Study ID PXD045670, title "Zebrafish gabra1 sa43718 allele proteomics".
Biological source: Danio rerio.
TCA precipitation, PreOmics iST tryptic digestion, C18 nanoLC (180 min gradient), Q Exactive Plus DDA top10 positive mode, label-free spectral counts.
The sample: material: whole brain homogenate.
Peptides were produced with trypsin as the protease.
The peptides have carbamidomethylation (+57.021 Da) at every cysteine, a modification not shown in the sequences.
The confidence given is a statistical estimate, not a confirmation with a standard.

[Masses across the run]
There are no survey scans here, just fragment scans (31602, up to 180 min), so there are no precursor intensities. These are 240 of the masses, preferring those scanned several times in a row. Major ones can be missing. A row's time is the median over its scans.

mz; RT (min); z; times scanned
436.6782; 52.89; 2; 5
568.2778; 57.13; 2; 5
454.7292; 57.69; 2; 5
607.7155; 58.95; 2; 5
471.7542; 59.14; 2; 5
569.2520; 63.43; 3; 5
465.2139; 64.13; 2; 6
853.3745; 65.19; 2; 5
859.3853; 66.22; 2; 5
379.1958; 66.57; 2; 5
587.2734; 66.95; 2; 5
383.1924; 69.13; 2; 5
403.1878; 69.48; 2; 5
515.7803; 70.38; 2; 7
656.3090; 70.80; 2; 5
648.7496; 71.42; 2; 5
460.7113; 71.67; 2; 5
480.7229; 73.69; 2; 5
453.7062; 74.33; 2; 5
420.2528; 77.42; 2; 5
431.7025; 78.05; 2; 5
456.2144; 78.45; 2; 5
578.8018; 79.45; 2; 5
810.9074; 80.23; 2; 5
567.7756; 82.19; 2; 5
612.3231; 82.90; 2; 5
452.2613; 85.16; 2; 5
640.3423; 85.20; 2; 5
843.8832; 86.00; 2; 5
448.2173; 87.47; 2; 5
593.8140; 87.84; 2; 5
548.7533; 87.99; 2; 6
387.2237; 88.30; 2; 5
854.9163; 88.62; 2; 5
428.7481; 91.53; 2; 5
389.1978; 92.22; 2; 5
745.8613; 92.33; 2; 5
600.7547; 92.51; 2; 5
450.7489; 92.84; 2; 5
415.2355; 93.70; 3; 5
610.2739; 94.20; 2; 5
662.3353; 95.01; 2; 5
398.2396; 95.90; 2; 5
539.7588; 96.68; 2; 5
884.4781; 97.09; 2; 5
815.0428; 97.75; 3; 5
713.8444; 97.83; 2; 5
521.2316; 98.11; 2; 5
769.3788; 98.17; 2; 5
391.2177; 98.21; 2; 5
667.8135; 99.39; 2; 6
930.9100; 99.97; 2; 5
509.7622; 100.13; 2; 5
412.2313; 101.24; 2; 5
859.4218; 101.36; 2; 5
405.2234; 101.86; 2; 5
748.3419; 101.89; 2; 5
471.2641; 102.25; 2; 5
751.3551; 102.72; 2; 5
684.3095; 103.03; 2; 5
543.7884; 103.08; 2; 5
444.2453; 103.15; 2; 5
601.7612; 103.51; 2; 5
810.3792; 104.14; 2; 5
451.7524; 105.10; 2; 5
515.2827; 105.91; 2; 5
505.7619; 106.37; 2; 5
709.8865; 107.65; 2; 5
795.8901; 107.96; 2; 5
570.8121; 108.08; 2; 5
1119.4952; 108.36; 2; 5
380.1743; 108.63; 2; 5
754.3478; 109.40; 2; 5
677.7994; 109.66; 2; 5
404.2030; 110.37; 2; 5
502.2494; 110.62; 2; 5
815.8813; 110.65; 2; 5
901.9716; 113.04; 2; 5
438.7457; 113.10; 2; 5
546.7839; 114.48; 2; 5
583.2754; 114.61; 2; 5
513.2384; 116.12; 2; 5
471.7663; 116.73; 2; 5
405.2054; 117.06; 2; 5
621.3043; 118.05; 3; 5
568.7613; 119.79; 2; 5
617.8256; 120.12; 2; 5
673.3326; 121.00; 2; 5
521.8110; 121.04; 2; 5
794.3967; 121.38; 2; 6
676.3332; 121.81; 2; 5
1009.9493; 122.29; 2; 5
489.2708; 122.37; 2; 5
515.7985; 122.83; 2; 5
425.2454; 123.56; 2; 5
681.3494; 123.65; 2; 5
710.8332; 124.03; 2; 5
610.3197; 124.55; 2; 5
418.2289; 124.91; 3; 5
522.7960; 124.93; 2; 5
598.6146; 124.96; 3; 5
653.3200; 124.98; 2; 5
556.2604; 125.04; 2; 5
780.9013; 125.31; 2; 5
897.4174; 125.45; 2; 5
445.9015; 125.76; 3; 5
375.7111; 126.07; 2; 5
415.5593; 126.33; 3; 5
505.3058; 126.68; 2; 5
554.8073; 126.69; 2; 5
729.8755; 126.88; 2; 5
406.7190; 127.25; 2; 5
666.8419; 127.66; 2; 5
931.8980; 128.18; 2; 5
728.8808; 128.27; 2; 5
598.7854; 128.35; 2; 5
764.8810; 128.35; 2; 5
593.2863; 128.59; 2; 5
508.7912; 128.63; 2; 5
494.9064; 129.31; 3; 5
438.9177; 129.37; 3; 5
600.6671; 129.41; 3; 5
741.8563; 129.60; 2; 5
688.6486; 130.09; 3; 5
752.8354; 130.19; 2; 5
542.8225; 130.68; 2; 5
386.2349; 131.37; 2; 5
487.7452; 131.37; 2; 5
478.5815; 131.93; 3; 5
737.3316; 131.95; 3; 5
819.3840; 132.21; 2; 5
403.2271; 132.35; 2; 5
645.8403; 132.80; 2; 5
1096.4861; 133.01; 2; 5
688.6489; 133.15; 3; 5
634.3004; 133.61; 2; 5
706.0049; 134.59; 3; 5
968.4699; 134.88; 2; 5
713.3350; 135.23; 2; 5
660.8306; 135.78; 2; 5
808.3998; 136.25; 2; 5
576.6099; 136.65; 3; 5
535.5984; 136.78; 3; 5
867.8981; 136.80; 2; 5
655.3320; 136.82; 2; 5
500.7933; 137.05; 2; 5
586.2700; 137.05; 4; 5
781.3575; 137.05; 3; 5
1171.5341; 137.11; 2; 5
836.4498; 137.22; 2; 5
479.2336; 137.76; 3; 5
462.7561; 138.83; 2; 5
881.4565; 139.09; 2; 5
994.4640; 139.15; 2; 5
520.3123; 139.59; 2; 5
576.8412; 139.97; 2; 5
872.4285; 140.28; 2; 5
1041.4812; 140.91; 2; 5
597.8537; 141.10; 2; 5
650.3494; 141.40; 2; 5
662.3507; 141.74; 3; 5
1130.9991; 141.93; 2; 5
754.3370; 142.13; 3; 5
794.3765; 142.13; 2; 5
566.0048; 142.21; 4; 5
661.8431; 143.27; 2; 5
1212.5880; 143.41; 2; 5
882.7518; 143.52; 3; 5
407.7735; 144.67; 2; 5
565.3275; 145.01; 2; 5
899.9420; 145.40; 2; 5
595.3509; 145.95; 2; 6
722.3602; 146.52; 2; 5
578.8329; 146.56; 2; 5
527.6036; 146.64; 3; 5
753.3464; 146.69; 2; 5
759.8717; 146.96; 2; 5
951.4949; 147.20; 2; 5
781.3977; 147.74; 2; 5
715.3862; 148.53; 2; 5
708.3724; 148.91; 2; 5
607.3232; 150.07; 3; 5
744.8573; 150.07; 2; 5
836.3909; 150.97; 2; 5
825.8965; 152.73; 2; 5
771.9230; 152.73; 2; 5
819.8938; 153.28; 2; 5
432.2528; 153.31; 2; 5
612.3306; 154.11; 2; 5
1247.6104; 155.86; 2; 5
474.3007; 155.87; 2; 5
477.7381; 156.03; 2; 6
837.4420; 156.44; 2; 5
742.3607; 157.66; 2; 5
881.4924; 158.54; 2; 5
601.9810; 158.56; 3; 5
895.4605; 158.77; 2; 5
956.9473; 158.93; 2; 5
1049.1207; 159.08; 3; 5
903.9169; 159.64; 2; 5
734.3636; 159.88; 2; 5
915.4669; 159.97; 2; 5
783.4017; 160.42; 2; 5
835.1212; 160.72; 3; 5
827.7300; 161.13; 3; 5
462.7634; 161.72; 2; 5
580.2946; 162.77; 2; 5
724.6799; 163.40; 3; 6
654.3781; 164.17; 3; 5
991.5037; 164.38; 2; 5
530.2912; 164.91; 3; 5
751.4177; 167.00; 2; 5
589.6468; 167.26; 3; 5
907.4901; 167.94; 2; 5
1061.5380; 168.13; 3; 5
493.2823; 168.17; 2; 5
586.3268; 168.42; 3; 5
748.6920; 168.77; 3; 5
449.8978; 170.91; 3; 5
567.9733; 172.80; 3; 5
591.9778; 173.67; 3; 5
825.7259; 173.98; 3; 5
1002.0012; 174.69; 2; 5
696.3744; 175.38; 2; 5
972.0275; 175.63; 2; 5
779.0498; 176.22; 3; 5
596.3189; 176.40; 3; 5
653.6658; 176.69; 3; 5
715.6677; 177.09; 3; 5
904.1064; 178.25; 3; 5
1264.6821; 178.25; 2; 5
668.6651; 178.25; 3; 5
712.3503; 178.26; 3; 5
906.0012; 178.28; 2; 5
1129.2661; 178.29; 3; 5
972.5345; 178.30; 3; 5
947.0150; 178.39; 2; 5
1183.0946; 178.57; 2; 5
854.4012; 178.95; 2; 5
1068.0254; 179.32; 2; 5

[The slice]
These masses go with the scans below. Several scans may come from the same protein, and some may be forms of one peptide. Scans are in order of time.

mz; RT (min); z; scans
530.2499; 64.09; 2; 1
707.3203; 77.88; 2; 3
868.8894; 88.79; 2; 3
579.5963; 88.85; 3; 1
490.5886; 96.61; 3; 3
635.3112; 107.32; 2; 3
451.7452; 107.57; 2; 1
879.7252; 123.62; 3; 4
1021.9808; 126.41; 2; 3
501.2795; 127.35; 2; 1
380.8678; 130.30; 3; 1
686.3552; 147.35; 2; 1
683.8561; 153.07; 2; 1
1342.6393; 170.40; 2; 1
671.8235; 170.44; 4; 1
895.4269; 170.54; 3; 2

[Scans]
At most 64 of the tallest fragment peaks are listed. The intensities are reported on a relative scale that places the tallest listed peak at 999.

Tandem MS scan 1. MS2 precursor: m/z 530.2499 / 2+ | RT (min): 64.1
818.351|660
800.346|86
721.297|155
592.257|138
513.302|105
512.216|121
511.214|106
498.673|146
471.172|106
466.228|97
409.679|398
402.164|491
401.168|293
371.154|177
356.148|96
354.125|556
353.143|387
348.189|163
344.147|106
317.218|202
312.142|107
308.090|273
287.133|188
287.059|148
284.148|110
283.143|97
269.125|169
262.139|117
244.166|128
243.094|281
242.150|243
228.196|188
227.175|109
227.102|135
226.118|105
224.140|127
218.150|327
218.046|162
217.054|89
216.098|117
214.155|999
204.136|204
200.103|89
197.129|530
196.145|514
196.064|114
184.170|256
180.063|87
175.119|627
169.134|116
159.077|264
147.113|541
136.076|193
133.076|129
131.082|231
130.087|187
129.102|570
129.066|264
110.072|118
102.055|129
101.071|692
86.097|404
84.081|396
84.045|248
Shortlist:
1. QIPEEDSNK: 0.99
Source protein: Heterogeneous nuclear ribonucleoprotein U-like protein 1 (hnrnpul1l, A0A8M1RF06)
Ion assignments: 147.113 [y_1], 348.189 [y_3], 592.257 [y_5], 721.297 [y_6], 818.351 [y_7], 409.679 [y_7²⁺], 242.150 [b_2], 129.102 [y_1-H2O], 130.087 [y_1-NH3], 800.346 [y_7-H2O], 401.168 [y_7-NH3²⁺], 224.140 [b_2-H2O], 101.071 [a_1], 214.155 [a_2], 356.148 [internal PEE], 471.172 [internal PEED], 84.045 [immonium E-H2O], 84.081 [immonium K-NH3], 86.097 [immonium L/I], 102.055 [immonium E]

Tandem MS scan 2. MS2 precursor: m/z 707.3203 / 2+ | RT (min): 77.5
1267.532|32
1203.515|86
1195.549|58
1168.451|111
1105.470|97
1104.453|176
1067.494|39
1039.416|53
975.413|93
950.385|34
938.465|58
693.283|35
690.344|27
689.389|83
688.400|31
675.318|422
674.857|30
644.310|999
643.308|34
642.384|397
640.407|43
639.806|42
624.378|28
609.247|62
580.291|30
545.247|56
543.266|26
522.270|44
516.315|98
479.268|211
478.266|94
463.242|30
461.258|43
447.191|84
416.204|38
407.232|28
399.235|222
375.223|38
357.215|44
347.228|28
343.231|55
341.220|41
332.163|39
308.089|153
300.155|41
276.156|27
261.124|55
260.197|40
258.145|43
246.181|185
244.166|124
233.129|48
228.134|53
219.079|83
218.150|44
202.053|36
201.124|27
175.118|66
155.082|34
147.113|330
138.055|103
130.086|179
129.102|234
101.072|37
Shortlist:
1. AM(+15.99)QEYREDEVK: 0.99
Source protein: Heterogeneous nuclear ribonucleoprotein U-like protein 1 (hnrnpul1l, A0A8M1RF06)
Ion assignments: 147.113 [y_1], 246.181 [y_2], 375.223 [y_3], 938.465 [y_7], 1067.494 [y_8], 1195.549 [y_9], 219.079 [b_2], 1039.416 [b_8], 1168.451 [b_9], 1267.532 [b_10], 129.102 [y_1-H2O], 130.086 [y_1-NH3], 357.215 [y_3-H2O], 155.082 [b_2-CH4SO], 975.413 [b_8-CH4SO], 1104.453 [b_9-CH4SO], 675.318 [prec-CH4SO²⁺], 101.072 [immonium Q]

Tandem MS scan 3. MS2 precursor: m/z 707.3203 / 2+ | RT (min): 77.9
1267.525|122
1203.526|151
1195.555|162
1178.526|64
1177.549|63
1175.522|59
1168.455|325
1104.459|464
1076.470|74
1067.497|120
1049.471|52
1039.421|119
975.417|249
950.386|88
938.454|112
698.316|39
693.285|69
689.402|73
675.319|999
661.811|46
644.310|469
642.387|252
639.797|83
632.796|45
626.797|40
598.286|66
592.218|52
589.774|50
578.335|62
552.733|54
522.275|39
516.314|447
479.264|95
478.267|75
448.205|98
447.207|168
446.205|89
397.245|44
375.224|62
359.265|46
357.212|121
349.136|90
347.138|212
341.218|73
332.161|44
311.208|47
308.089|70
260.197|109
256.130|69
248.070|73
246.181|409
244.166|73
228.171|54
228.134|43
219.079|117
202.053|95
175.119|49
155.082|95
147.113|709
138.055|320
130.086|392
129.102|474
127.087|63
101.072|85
The same precursor as scan 2 and at about the same time. The peaks in common include scan 2's b_9, b_10, y_1, y_2, y_3, y_7, y_8 and y_9.
Shortlist:
1. AM(+15.99)QEYREDEVK: 0.99
Source protein: Heterogeneous nuclear ribonucleoprotein U-like protein 1 (hnrnpul1l, A0A8M1RF06)
Ion assignments: 147.113 [y_1], 246.181 [y_2], 375.224 [y_3], 938.454 [y_7], 1067.497 [y_8], 1195.555 [y_9], 598.286 [y_9²⁺], 219.079 [b_2], 347.138 [b_3], 1039.421 [b_8], 1168.455 [b_9], 1267.525 [b_10], 129.102 [y_1-H2O], 130.086 [y_1-NH3], 228.171 [y_2-H2O], 357.212 [y_3-H2O], 1177.549 [y_9-H2O], 1178.526 [y_9-NH3], 589.774 [y_9-NH3²⁺], 155.082 [b_2-CH4SO], 975.417 [b_8-CH4SO], 1104.459 [b_9-CH4SO], 1203.526 [b_10-CH4SO], 675.319 [prec-CH4SO²⁺], 698.316 [prec-H2O²⁺], 101.072 [immonium Q]

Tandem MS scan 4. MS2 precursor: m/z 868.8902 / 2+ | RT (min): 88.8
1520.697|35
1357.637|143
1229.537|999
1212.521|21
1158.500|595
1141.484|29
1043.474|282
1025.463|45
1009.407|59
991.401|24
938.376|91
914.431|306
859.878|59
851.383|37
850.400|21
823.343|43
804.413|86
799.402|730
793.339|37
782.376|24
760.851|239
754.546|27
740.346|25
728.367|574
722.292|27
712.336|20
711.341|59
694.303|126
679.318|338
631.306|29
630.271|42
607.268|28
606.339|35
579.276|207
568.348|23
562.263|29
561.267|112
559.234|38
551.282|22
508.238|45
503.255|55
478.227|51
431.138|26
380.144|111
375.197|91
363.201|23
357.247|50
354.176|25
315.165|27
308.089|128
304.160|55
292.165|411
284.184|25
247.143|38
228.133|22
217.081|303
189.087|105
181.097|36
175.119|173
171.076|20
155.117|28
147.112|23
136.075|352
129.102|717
Shortlist:
1. SEYKADEDAPQQAER: 0.99
Source protein: Heterogeneous nuclear ribonucleoprotein U-like protein 1 (hnrnpul1l, A0A8M1RF06)
Ion assignments: 175.119 [y_1], 304.160 [y_2], 375.197 [y_3], 503.255 [y_4], 728.367 [y_6], 799.402 [y_7], 914.431 [y_8], 1043.474 [y_9], 1158.500 [y_10], 1229.537 [y_11], 1357.637 [y_12], 679.318 [y_12²⁺], 1520.697 [y_13], 760.851 [y_13²⁺], 217.081 [b_2], 380.144 [b_3], 508.238 [b_4], 579.276 [b_5], 694.303 [b_6], 823.343 [b_7], 938.376 [b_8], 1009.407 [b_9], 711.341 [y_6-NH3], 782.376 [y_7-NH3], 1025.463 [y_9-H2O], 1212.521 [y_11-NH3], 561.267 [b_5-H2O], 991.401 [b_9-H2O], 189.087 [a_2], 551.282 [a_5], 859.878 [prec-H2O²⁺], 292.165 [internal YK], 315.165 [internal KAD], 354.176 [internal PQQ], 363.201 [internal YKA], 431.138 [internal ADED], 478.227 [internal YKAD], 136.075 [immonium Y]

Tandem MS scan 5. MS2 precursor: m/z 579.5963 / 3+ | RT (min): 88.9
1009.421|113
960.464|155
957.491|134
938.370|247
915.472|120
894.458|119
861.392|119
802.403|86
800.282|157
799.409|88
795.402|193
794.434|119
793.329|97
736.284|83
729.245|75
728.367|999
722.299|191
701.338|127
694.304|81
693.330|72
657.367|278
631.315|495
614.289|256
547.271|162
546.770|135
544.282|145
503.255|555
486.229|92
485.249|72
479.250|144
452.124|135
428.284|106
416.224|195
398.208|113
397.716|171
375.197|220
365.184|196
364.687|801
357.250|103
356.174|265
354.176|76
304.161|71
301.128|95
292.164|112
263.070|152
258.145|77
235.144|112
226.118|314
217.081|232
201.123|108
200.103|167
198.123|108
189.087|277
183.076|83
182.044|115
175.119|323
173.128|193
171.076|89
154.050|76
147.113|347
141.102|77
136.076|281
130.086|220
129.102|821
The same neutral mass as scan 4, in a different charge state and at about the same time. The peaks in common include that scan's b_6, b_8, y_1, y_2, y_3, y_4, y_6 and y_7.
Shortlist:
1. SEYKADEDAPQQAER: 0.99
Source protein: Heterogeneous nuclear ribonucleoprotein U-like protein 1 (hnrnpul1l, A0A8M1RF06)
Ion assignments: 175.119 [y_1], 304.161 [y_2], 375.197 [y_3], 503.255 [y_4], 631.315 [y_5], 728.367 [y_6], 364.687 [y_6²⁺], 799.409 [y_7], 217.081 [b_2], 694.304 [b_6], 938.370 [b_8], 485.249 [y_4-H2O], 486.229 [y_4-NH3], 614.289 [y_5-NH3], 356.174 [y_6-NH3²⁺], 189.087 [a_2], 198.123 [internal PQ-CO], 200.103 [internal QA], 226.118 [internal PQ], 292.164 [internal YK], 354.176 [internal PQQ], 136.076 [immonium Y]

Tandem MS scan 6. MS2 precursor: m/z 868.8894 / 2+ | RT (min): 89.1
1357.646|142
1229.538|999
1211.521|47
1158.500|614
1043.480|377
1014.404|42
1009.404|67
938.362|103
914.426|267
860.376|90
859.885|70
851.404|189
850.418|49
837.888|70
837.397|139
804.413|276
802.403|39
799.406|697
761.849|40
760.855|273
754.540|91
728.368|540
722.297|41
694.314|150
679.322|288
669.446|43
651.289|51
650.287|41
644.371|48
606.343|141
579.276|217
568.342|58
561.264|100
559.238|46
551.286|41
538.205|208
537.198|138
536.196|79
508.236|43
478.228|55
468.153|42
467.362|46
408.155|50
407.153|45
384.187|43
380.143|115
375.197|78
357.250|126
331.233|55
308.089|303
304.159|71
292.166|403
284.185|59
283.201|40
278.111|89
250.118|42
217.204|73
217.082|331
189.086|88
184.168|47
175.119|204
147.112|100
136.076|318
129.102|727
The same precursor as scan 4 and at about the same time. Recurring here: that scan's y_7, y_8, y_9, y_10, y_11, y_12, y_12²⁺ and y_13²⁺.
Shortlist:
1. SEYKADEDAPQQAER: 0.99
Source protein: Heterogeneous nuclear ribonucleoprotein U-like protein 1 (hnrnpul1l, A0A8M1RF06)
Ion assignments: 175.119 [y_1], 304.159 [y_2], 375.197 [y_3], 728.368 [y_6], 799.406 [y_7], 914.426 [y_8], 1043.480 [y_9], 1158.500 [y_10], 1229.538 [y_11], 1357.646 [y_12], 679.322 [y_12²⁺], 760.855 [y_13²⁺], 217.082 [b_2], 380.143 [b_3], 508.236 [b_4], 579.276 [b_5], 694.314 [b_6], 938.362 [b_8], 1009.404 [b_9], 1211.521 [y_11-H2O], 561.264 [b_5-H2O], 189.086 [a_2], 551.286 [a_5], 859.885 [prec-H2O²⁺], 860.376 [prec-NH3²⁺], 292.166 [internal YK], 478.228 [internal YKAD], 136.076 [immonium Y]

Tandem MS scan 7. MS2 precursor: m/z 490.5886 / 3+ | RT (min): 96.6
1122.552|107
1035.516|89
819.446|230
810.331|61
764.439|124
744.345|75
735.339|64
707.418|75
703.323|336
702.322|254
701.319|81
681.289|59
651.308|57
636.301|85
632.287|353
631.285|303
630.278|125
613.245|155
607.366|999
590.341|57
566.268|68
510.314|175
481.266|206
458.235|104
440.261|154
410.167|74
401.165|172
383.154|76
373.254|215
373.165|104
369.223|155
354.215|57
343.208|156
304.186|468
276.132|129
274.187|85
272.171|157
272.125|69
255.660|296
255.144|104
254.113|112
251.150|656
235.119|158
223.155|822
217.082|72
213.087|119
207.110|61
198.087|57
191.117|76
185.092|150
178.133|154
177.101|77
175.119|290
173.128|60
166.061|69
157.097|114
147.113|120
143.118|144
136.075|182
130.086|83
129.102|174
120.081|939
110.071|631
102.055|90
Shortlist:
1. HLPSSEPDPHVVR: 0.99
Source protein: Heterogeneous nuclear ribonucleoprotein U-like protein 1 (hnrnpul1l, A0A8M1RF06)
Ion assignments: 175.119 [y_1], 274.187 [y_2], 373.254 [y_3], 510.314 [y_4], 255.660 [y_4²⁺], 607.366 [y_5], 304.186 [y_5²⁺], 819.446 [y_7], 1035.516 [y_9], 1122.552 [y_10], 251.150 [b_2], 651.308 [b_6], 590.341 [y_5-NH3], 223.155 [a_2], 157.097 [internal PS-CO], 185.092 [internal PS], 213.087 [internal PD], 217.082 [internal SE], 235.119 [internal PH], 254.113 [internal PSS-H2O], 272.125 [internal PSS], 401.165 [internal PSSE], 613.245 [internal PSSEPD], 102.055 [immonium E], 110.071 [immonium H]

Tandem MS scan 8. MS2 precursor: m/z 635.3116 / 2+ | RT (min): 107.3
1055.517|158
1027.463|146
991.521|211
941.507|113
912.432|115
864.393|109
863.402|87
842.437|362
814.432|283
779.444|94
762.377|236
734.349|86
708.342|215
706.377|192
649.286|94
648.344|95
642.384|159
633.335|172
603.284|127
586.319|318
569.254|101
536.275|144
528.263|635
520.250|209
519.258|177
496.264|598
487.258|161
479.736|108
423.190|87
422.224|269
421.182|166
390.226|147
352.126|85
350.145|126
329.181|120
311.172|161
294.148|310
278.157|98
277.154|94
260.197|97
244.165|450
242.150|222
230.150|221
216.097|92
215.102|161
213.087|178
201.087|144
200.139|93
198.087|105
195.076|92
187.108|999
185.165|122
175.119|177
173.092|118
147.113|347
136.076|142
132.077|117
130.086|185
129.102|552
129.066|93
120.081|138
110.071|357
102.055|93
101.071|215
Shortlist:
1. DVPDHAVLEM(+15.99)K: 0.99
Source protein: Heterogeneous nuclear ribonucleoprotein U-like protein 1 (hnrnpul1l, A0A8M1RF06)
Ion assignments: 147.113 [y_1], 294.148 [y_2], 423.190 [y_3], 536.275 [y_4], 706.377 [y_6], 422.224 [y_7²⁺], 479.736 [y_8²⁺], 1055.517 [y_9], 528.263 [y_9²⁺], 215.102 [b_2], 734.349 [b_7], 129.102 [y_1-H2O], 130.086 [y_1-NH3], 230.150 [y_2-CH4SO], 642.384 [y_6-CH4SO], 779.444 [y_7-CH4SO], 390.226 [y_7-CH4SO²⁺], 991.521 [y_9-CH4SO], 496.264 [y_9-CH4SO²⁺], 187.108 [a_2], 350.145 [internal PDH], 421.182 [internal PDHA], 520.250 [internal PDHAV], 633.335 [internal PDHAVL], 102.055 [immonium E], 110.071 [immonium H]

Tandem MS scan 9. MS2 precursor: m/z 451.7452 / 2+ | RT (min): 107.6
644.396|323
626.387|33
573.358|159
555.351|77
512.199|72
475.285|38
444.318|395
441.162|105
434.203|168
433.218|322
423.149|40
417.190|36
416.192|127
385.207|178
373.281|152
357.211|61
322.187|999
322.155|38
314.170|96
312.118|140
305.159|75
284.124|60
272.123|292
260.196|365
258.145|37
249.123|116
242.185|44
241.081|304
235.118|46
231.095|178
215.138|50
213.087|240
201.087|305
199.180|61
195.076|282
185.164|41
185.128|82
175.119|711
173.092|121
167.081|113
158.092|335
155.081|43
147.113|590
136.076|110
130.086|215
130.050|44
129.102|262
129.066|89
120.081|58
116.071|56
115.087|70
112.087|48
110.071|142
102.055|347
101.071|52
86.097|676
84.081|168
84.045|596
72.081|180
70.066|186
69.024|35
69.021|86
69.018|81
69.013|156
Shortlist:
1. EEAEALIK: 0.99
Source protein: Heterogeneous nuclear ribonucleoprotein U-like protein 1 (hnrnpul1l, A0A8M1RF06)
Ion assignments: 147.113 [y_1], 260.196 [y_2], 373.281 [y_3], 444.318 [y_4], 573.358 [y_5], 644.396 [y_6], 129.102 [y_1-H2O], 130.086 [y_1-NH3], 242.185 [y_2-H2O], 555.351 [y_5-H2O], 626.387 [y_6-H2O], 241.081 [b_2-H2O], 312.118 [b_3-H2O], 441.162 [b_4-H2O], 512.199 [b_5-H2O], 102.055 [a_1], 231.095 [a_2], 272.123 [internal AEA], 314.170 [internal EAL], 385.207 [internal AEAL], 84.045 [immonium E-H2O], 84.081 [immonium K-NH3], 86.097 [immonium L/I]

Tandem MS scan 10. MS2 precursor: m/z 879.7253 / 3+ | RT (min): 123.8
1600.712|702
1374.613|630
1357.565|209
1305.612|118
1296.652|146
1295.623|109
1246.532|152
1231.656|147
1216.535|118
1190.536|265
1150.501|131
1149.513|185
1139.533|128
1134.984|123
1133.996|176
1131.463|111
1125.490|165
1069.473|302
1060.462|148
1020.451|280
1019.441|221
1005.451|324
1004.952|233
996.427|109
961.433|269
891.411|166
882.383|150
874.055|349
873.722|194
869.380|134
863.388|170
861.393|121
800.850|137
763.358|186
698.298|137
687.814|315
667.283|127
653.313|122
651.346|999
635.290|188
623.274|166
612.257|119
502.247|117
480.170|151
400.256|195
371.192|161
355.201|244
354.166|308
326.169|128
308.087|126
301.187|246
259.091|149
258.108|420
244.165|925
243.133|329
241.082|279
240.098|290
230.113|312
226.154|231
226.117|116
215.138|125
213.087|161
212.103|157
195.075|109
Shortlist:
1. QELEESPSHPEPQEEQNFEEPK: 0.99
Source protein: Heterogeneous nuclear ribonucleoprotein U-like protein 1 (hnrnpul1l, A0A8M1RF06)
Ion assignments: 244.165 [y_2], 502.247 [y_4], 763.358 [y_6], 891.411 [y_7], 1020.451 [y_8], 1149.513 [y_9], 1374.613 [y_11], 687.814 [y_11²⁺], 1600.712 [y_13], 800.850 [y_13²⁺], 869.380 [y_14²⁺], 961.433 [y_16²⁺], 1004.952 [y_17²⁺], 1069.473 [y_18²⁺], 1133.996 [y_19²⁺], 1190.536 [y_20²⁺], 258.108 [b_2], 371.192 [b_3], 226.154 [y_2-H2O], 355.201 [y_3-H2O], 1357.565 [y_11-NH3], 996.427 [y_17-NH3²⁺], 1060.462 [y_18-H2O²⁺], 1125.490 [y_19-NH3²⁺], 240.098 [b_2-H2O], 241.082 [b_2-NH3], 354.166 [b_3-NH3], 612.257 [b_5-NH3], 698.298 [b_6-H2O], 882.383 [b_8-H2O], 1019.441 [b_9-H2O], 1246.532 [b_11-NH3], 623.274 [b_11-H2O²⁺], 230.113 [a_2], 873.722 [prec-H2O³⁺], 874.055 [prec-NH3³⁺], 215.138 [internal EL-CO], 226.117 [internal PQ], 243.133 [internal EL], 259.091 [internal EE], 1005.451 [y_17²⁺+i]

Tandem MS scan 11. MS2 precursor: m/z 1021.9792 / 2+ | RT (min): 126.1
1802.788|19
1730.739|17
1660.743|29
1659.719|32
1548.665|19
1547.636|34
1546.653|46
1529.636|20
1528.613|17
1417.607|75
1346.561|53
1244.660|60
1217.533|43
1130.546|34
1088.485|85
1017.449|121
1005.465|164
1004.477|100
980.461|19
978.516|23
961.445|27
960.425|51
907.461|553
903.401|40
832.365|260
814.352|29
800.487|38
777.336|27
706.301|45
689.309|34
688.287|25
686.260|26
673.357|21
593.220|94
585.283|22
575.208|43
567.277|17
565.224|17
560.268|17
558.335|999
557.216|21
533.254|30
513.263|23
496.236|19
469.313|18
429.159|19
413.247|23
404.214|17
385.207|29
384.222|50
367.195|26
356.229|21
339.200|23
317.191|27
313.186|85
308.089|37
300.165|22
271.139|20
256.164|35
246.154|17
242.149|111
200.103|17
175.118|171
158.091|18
Shortlist:
1. LQAALEAEEAGGAPSDEQEK: 0.99
Source protein: Heterogeneous nuclear ribonucleoprotein U-like protein 1 (hnrnpul1l, A0A8M1RF06)
Ion assignments: 404.214 [y_3], 533.254 [y_4], 832.365 [y_7], 903.401 [y_8], 960.425 [y_9], 1017.449 [y_10], 1088.485 [y_11], 1217.533 [y_12], 1346.561 [y_13], 1417.607 [y_14], 1546.653 [y_15], 1659.719 [y_16], 1730.739 [y_17], 242.149 [b_2], 313.186 [b_3], 384.222 [b_4], 814.352 [y_7-H2O], 1528.613 [y_15-H2O], 1529.636 [y_15-NH3], 367.195 [b_4-NH3], 356.229 [a_4], 256.164 [internal AAL], 271.139 [internal QAA], 385.207 [internal AALE], 429.159 [internal PSDE], 557.216 [internal PSDEQ], 686.260 [internal PSDEQE]

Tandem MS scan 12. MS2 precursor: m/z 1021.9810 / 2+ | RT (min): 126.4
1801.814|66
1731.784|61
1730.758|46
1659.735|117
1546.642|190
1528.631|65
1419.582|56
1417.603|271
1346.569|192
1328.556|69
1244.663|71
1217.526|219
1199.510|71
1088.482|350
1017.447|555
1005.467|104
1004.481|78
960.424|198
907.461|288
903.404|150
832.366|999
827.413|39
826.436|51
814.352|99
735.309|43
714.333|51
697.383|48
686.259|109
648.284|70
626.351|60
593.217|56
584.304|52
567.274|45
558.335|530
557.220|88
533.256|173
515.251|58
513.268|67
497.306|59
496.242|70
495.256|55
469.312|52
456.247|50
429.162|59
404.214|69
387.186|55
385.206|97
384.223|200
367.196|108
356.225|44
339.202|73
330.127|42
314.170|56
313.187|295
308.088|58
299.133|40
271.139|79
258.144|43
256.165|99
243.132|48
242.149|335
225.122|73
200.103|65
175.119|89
Same precursor as scan 11 and at about the same time. The peaks in common include scan 11's y_10, y_11, y_12, y_13, y_14, y_15, y_16 and y_17.
Shortlist:
1. LQAALEAEEAGGAPSDEQEK: 0.99
Source protein: Heterogeneous nuclear ribonucleoprotein U-like protein 1 (hnrnpul1l, A0A8M1RF06)
Ion assignments: 404.214 [y_3], 533.256 [y_4], 648.284 [y_5], 735.309 [y_6], 832.366 [y_7], 903.404 [y_8], 960.424 [y_9], 1017.447 [y_10], 1088.482 [y_11], 1217.526 [y_12], 1346.569 [y_13], 1417.603 [y_14], 1546.642 [y_15], 1659.735 [y_16], 1730.758 [y_17], 1801.814 [y_18], 242.149 [b_2], 313.187 [b_3], 384.223 [b_4], 497.306 [b_5], 626.351 [b_6], 697.383 [b_7], 826.436 [b_8], 258.144 [y_2-H2O], 387.186 [y_3-NH3], 814.352 [y_7-H2O], 1199.510 [y_12-H2O], 1328.556 [y_13-H2O], 1528.631 [y_15-H2O], 225.122 [b_2-NH3], 367.196 [b_4-NH3], 469.312 [a_5], 200.103 [internal QA], 243.132 [internal LE], 256.165 [internal AAL], 271.139 [internal QAA], 314.170 [internal ALE], 330.127 [internal EAE], 385.206 [internal AALE], 429.162 [internal PSDE], 557.220 [internal PSDEQ], 686.259 [internal PSDEQE]

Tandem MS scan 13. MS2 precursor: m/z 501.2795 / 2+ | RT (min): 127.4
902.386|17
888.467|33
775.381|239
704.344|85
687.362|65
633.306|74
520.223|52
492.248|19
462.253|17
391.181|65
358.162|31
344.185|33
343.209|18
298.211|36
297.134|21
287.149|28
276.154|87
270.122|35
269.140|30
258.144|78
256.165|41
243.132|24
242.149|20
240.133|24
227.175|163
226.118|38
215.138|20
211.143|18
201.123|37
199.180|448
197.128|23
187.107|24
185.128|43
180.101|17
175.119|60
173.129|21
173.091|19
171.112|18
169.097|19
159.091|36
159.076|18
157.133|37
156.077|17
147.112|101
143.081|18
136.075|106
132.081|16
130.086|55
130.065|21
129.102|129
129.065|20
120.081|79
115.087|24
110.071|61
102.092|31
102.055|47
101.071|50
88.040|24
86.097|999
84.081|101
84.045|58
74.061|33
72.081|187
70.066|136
Shortlist:
1. LLAALEDEK: 0.99
Source protein: a variant or close relative of Heterogeneous nuclear ribonucleoprotein U-like protein 1 (hnrnpul1l, A0A8M1RF06)
Ion assignments: 147.112 [y_1], 276.154 [y_2], 391.181 [y_3], 520.223 [y_4], 633.306 [y_5], 704.344 [y_6], 775.381 [y_7], 888.467 [y_8], 227.175 [b_2], 298.211 [b_3], 129.102 [y_1-H2O], 130.086 [y_1-NH3], 258.144 [y_2-H2O], 199.180 [a_2], 115.087 [internal AA-CO], 143.081 [internal AA], 157.133 [internal LA-CO], 185.128 [internal LA], 215.138 [internal LE-CO], 243.132 [internal LE], 256.165 [internal LAA], 358.162 [internal LED], 84.045 [immonium E-H2O], 84.081 [immonium K-NH3], 86.097 [immonium L/I], 88.040 [immonium D], 102.055 [immonium E]

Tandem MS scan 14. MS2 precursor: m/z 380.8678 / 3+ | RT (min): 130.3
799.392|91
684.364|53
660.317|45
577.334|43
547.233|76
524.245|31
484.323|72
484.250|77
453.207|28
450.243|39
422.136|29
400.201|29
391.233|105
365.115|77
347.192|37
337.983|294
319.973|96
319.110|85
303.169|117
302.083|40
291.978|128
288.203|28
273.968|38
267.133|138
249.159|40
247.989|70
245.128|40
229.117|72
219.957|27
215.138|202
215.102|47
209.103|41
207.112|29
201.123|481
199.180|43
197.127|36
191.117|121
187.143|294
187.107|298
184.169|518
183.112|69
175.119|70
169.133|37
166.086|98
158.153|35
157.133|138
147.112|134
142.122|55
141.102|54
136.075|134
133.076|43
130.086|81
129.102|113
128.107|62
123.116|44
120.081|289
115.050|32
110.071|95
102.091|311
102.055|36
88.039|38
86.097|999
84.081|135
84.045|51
Shortlist:
1. DLIDSIHAEK: 0.99
Source protein: Thrombospondin-1 (thbs1b, F1QL35)
Ion assignments: 147.112 [y_1], 347.192 [y_3], 484.250 [y_4], 684.364 [y_6], 799.392 [y_7], 400.201 [y_7²⁺], 267.133 [y_7³⁺], 229.117 [b_2], 129.102 [y_1-H2O], 130.086 [y_1-NH3], 88.039 [a_1], 201.123 [a_2], 453.207 [internal DSIH], 84.045 [immonium E-H2O], 84.081 [immonium K-NH3], 86.097 [immonium L/I], 102.055 [immonium E], 110.071 [immonium H]

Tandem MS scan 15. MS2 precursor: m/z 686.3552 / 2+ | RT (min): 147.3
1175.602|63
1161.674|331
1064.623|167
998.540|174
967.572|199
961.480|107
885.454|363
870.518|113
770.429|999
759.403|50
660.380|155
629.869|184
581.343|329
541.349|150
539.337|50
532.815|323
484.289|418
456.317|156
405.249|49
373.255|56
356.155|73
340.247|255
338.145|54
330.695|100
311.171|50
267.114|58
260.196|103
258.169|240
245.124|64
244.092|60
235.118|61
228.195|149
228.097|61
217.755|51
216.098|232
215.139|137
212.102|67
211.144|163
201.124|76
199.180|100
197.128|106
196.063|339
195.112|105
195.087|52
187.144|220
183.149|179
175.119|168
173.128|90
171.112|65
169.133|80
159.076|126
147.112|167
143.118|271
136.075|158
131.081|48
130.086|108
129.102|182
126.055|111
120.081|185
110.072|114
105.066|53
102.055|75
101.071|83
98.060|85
Shortlist:
1. GTSQIDPNWVVR: 0.99
Source protein: Thrombospondin-1 (thbs1b, F1QL35)
Ion assignments: 175.119 [y_1], 373.255 [y_3], 770.429 [y_6], 885.454 [y_7], 998.540 [y_8], 159.076 [b_2], 228.097 [b_3-H2O], 356.155 [b_4-H2O], 131.081 [a_2], 101.071 [immonium Q]
Another precursor seems to contribute: IPPPPPLPPPPPR/2 at m/z 686.41, with 211.144 [b_2], 405.249 [b_4], 660.380 [y_6], 870.518 [y_8], 967.572 [y_9], 1064.623 [y_10], 1161.674 [y_11]

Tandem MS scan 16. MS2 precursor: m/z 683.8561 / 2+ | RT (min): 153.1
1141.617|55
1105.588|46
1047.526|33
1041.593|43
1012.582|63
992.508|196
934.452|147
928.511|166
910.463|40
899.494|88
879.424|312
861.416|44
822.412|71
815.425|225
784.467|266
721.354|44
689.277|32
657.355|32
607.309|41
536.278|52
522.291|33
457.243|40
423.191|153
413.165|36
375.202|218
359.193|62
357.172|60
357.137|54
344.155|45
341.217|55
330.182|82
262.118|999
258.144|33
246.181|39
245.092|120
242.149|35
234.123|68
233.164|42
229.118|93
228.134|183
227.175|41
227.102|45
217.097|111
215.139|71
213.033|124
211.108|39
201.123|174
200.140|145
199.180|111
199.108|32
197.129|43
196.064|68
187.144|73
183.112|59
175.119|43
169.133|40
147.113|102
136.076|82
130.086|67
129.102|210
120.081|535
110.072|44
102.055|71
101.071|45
Shortlist:
1. FNILGTNAIM(+15.99)EK: 0.99
Source protein: Heterogeneous nuclear ribonucleoprotein U-like protein 1 (hnrnpul1l, A0A8M1RF06)
Ion assignments: 147.113 [y_1], 423.191 [y_3], 536.278 [y_4], 607.309 [y_5], 721.354 [y_6], 879.424 [y_8], 992.508 [y_9], 1105.588 [y_10], 262.118 [b_2], 375.202 [b_3], 129.102 [y_1-H2O], 130.086 [y_1-NH3], 258.144 [y_2-H2O], 359.193 [y_3-CH4SO], 657.355 [y_6-CH4SO], 815.425 [y_8-CH4SO], 861.416 [y_8-H2O], 928.511 [y_9-CH4SO], 1041.593 [y_10-CH4SO], 245.092 [b_2-NH3], 234.123 [a_2], 199.180 [internal IL-CO], 200.140 [internal NI-CO], 227.175 [internal IL], 228.134 [internal NI], 341.217 [internal NIL], 344.155 [internal GTNA], 102.055 [immonium E], 120.081 [immonium F]

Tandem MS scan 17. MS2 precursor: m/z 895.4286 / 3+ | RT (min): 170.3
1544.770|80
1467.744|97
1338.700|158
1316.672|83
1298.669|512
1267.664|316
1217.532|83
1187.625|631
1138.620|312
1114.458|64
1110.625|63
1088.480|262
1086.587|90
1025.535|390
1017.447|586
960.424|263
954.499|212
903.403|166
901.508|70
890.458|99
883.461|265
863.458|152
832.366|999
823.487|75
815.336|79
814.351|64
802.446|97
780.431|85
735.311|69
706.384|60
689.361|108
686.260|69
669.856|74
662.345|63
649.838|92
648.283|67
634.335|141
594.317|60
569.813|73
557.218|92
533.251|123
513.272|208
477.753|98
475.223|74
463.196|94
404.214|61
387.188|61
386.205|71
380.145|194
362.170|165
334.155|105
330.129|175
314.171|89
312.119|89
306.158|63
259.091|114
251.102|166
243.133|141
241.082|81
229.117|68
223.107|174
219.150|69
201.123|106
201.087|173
Compared with scan 12, this peptide measures about 641.32 Da heavier. Recurring here: scan 12's y_5, y_6, y_7, y_8, y_9, y_10, y_11 and y_12. Shifted by that mass: that scan's b_2 to 883.461 (b_8 here), b_3 to 954.499 (b_9 here), b_4 to 1025.535 (b_10 here), b_5 to 1138.620 (b_11 here), b_6 to 1267.664 (b_12 here).
Shortlist:
1. ADLADRLQAALEAEEAGGAPSDEQEK: 0.99
Source protein: Heterogeneous nuclear ribonucleoprotein U-like protein 1 (hnrnpul1l, A0A8M1RF06)
Ion assignments: 404.214 [y_3], 533.251 [y_4], 648.283 [y_5], 735.311 [y_6], 832.366 [y_7], 903.403 [y_8], 960.424 [y_9], 1017.447 [y_10], 1088.480 [y_11], 1217.532 [y_12], 883.461 [b_8], 954.499 [b_9], 477.753 [b_9²⁺], 1025.535 [b_10], 513.272 [b_10²⁺], 1138.620 [b_11], 569.813 [b_11²⁺], 1267.664 [b_12], 634.335 [b_12²⁺], 1338.700 [b_13], 669.856 [b_13²⁺], 1467.744 [b_14], 386.205 [y_3-H2O], 387.188 [y_3-NH3], 814.351 [y_7-H2O], 815.336 [y_7-NH3], 1110.625 [a_11], 201.087 [internal EA], 201.123 [internal DL-CO], 229.117 [internal DL], 241.082 [internal EE-H2O], 243.133 [internal LE], 259.091 [internal EE], 312.119 [internal EAE-H2O], 314.171 [internal ALE], 330.129 [internal EAE], 557.218 [internal PSDEQ], 686.260 [internal PSDEQE]

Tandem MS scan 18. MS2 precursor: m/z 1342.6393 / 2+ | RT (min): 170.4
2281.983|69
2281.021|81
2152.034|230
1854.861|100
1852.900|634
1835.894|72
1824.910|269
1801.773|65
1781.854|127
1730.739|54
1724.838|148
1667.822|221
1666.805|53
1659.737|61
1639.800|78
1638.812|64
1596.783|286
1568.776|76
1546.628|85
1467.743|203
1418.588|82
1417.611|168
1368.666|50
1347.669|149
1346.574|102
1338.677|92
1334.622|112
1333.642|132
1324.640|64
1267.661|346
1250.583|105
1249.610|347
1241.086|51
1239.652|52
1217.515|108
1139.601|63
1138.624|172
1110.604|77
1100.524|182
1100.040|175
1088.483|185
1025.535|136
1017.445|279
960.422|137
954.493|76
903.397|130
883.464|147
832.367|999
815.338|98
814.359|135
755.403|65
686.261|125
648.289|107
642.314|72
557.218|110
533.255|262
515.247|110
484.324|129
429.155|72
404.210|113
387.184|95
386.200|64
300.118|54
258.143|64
Same neutral mass as scan 17, at another charge and at about the same time. Recurring here: that scan's y_4, y_5, y_7, y_8, y_9, y_10, y_11 and y_12.
Shortlist:
1. ADLADRLQAALEAEEAGGAPSDEQEK: 0.99
Source protein: Heterogeneous nuclear ribonucleoprotein U-like protein 1 (hnrnpul1l, A0A8M1RF06)
Ion assignments: 404.210 [y_3], 533.255 [y_4], 648.289 [y_5], 832.367 [y_7], 903.397 [y_8], 960.422 [y_9], 1017.445 [y_10], 1088.483 [y_11], 1217.515 [y_12], 1346.574 [y_13], 1417.611 [y_14], 1546.628 [y_15], 1659.737 [y_16], 1730.739 [y_17], 1801.773 [y_18], 1100.040 [y_21²⁺], 1249.610 [y_24²⁺], 642.314 [b_6], 755.403 [b_7], 883.464 [b_8], 954.493 [b_9], 1025.535 [b_10], 1138.624 [b_11], 1267.661 [b_12], 1338.677 [b_13], 1467.743 [b_14], 1596.783 [b_15], 1667.822 [b_16], 1724.838 [b_17], 1781.854 [b_18], 1852.900 [b_19], 2152.034 [b_22], 2281.021 [b_23], 258.143 [y_2-H2O], 386.200 [y_3-H2O], 387.184 [y_3-NH3], 515.247 [y_4-H2O], 814.359 [y_7-H2O], 815.338 [y_7-NH3], 1241.086 [y_24-NH3²⁺], 1835.894 [b_19-NH3], 1824.910 [a_19], 1333.642 [prec-H2O²⁺], 300.118 [internal PSD], 557.218 [internal PSDEQ], 686.261 [internal PSDEQE]

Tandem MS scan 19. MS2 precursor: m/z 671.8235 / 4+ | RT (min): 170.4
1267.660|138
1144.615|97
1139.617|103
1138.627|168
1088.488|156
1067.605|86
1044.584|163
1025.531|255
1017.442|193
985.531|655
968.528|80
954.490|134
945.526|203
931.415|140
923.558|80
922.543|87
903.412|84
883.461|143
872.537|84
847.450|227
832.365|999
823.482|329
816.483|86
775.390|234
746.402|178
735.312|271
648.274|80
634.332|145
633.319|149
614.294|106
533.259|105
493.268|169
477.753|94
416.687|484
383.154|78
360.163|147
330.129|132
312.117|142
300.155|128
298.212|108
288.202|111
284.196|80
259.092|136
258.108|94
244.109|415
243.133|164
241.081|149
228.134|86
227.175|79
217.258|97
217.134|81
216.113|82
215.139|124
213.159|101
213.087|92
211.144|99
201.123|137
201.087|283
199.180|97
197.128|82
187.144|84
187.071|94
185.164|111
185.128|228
The same neutral mass as scan 18, in a different charge state and at about the same time. Recurring here: that scan's b_11, b_12, y_4, y_5, y_7, y_8, y_10 and y_11.
Shortlist:
1. ADLADRLQAALEAEEAGGAPSDEQEK: 0.99
Source protein: Heterogeneous nuclear ribonucleoprotein U-like protein 1 (hnrnpul1l, A0A8M1RF06)
Ion assignments: 533.259 [y_4], 648.274 [y_5], 735.312 [y_6], 832.365 [y_7], 416.687 [y_7²⁺], 903.412 [y_8], 1017.442 [y_10], 1088.488 [y_11], 187.071 [b_2], 300.155 [b_3], 883.461 [b_8], 954.490 [b_9], 477.753 [b_9²⁺], 1025.531 [b_10], 1138.627 [b_11], 1267.660 [b_12], 634.332 [b_12²⁺], 258.108 [internal EAG], 312.117 [internal EAE-H2O], 330.129 [internal EAE]

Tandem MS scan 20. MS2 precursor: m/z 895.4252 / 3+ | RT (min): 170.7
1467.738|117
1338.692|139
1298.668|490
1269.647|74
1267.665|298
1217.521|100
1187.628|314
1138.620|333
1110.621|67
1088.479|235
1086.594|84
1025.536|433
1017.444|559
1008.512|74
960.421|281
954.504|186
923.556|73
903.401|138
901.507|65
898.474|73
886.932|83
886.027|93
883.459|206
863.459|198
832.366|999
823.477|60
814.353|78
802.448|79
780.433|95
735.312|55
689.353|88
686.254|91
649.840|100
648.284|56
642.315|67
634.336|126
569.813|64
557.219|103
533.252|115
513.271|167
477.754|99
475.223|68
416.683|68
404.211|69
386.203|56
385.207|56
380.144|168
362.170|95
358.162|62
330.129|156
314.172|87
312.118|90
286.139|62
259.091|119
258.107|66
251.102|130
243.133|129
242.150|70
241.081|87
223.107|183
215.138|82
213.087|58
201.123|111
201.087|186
Same precursor as scan 17 and at about the same time. Recurring here: that scan's y_5, y_6, y_7, y_8, y_9, y_10, y_11 and y_12.
Shortlist:
1. ADLADRLQAALEAEEAGGAPSDEQEK: 0.98
Source protein: Heterogeneous nuclear ribonucleoprotein U-like protein 1 (hnrnpul1l, A0A8M1RF06)
Ion assignments: 404.211 [y_3], 533.252 [y_4], 648.284 [y_5], 735.312 [y_6], 832.366 [y_7], 416.683 [y_7²⁺], 903.401 [y_8], 960.421 [y_9], 1017.444 [y_10], 1088.479 [y_11], 1217.521 [y_12], 642.315 [b_6], 883.459 [b_8], 954.504 [b_9], 477.754 [b_9²⁺], 1025.536 [b_10], 513.271 [b_10²⁺], 1138.620 [b_11], 569.813 [b_11²⁺], 1267.665 [b_12], 634.336 [b_12²⁺], 1338.692 [b_13], 1467.738 [b_14], 386.203 [y_3-H2O], 814.353 [y_7-H2O], 1008.512 [b_10-NH3], 1110.621 [a_11], 201.087 [internal EA], 215.138 [internal LE-CO], 241.081 [internal EE-H2O], 242.150 [internal LQ], 243.133 [internal LE], 258.107 [internal EQ], 259.091 [internal EE], 312.118 [internal EAE-H2O], 314.172 [internal ALE], 330.129 [internal EAE], 385.207 [internal AALE], 557.219 [internal PSDEQ]

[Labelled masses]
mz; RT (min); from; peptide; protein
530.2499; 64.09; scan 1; QIPEEDSNK; hnrnpul1l
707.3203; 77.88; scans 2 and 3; AM(+15.99)QEYREDEVK; hnrnpul1l
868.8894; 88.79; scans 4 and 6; SEYKADEDAPQQAER; hnrnpul1l
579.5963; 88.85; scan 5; SEYKADEDAPQQAER; hnrnpul1l
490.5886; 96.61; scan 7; HLPSSEPDPHVVR; hnrnpul1l
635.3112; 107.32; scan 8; DVPDHAVLEM(+15.99)K; hnrnpul1l
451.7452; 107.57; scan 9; EEAEALIK; hnrnpul1l
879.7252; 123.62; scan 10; QELEESPSHPEPQEEQNFEEPK; hnrnpul1l
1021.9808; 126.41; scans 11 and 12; LQAALEAEEAGGAPSDEQEK; hnrnpul1l
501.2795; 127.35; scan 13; LLAALEDEK; a variant or close relative of hnrnpul1l
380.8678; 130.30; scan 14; DLIDSIHAEK; thbs1b
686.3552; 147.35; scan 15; GTSQIDPNWVVR; thbs1b
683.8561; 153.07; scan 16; FNILGTNAIM(+15.99)EK; hnrnpul1l
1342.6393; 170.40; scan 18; ADLADRLQAALEAEEAGGAPSDEQEK; hnrnpul1l
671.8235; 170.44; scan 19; ADLADRLQAALEAEEAGGAPSDEQEK; hnrnpul1l
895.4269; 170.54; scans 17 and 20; ADLADRLQAALEAEEAGGAPSDEQEK; hnrnpul1l

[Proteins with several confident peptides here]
- Scans 1, 2, 3, 4, 5, 6, 7, 8, 9, 10, 11, 12, 13, 16, 17, 18, 19 and 20: 11 peptides of Heterogeneous nuclear ribonucleoprotein U-like protein 1 (hnrnpul1l, A0A8M1RF06) or of its close relatives.
- Scans 14 and 15: 2 peptides of Thrombospondin-1 (thbs1b, F1QL35). These scans cover residues 76-85 and 970-981 of its 1171 residues.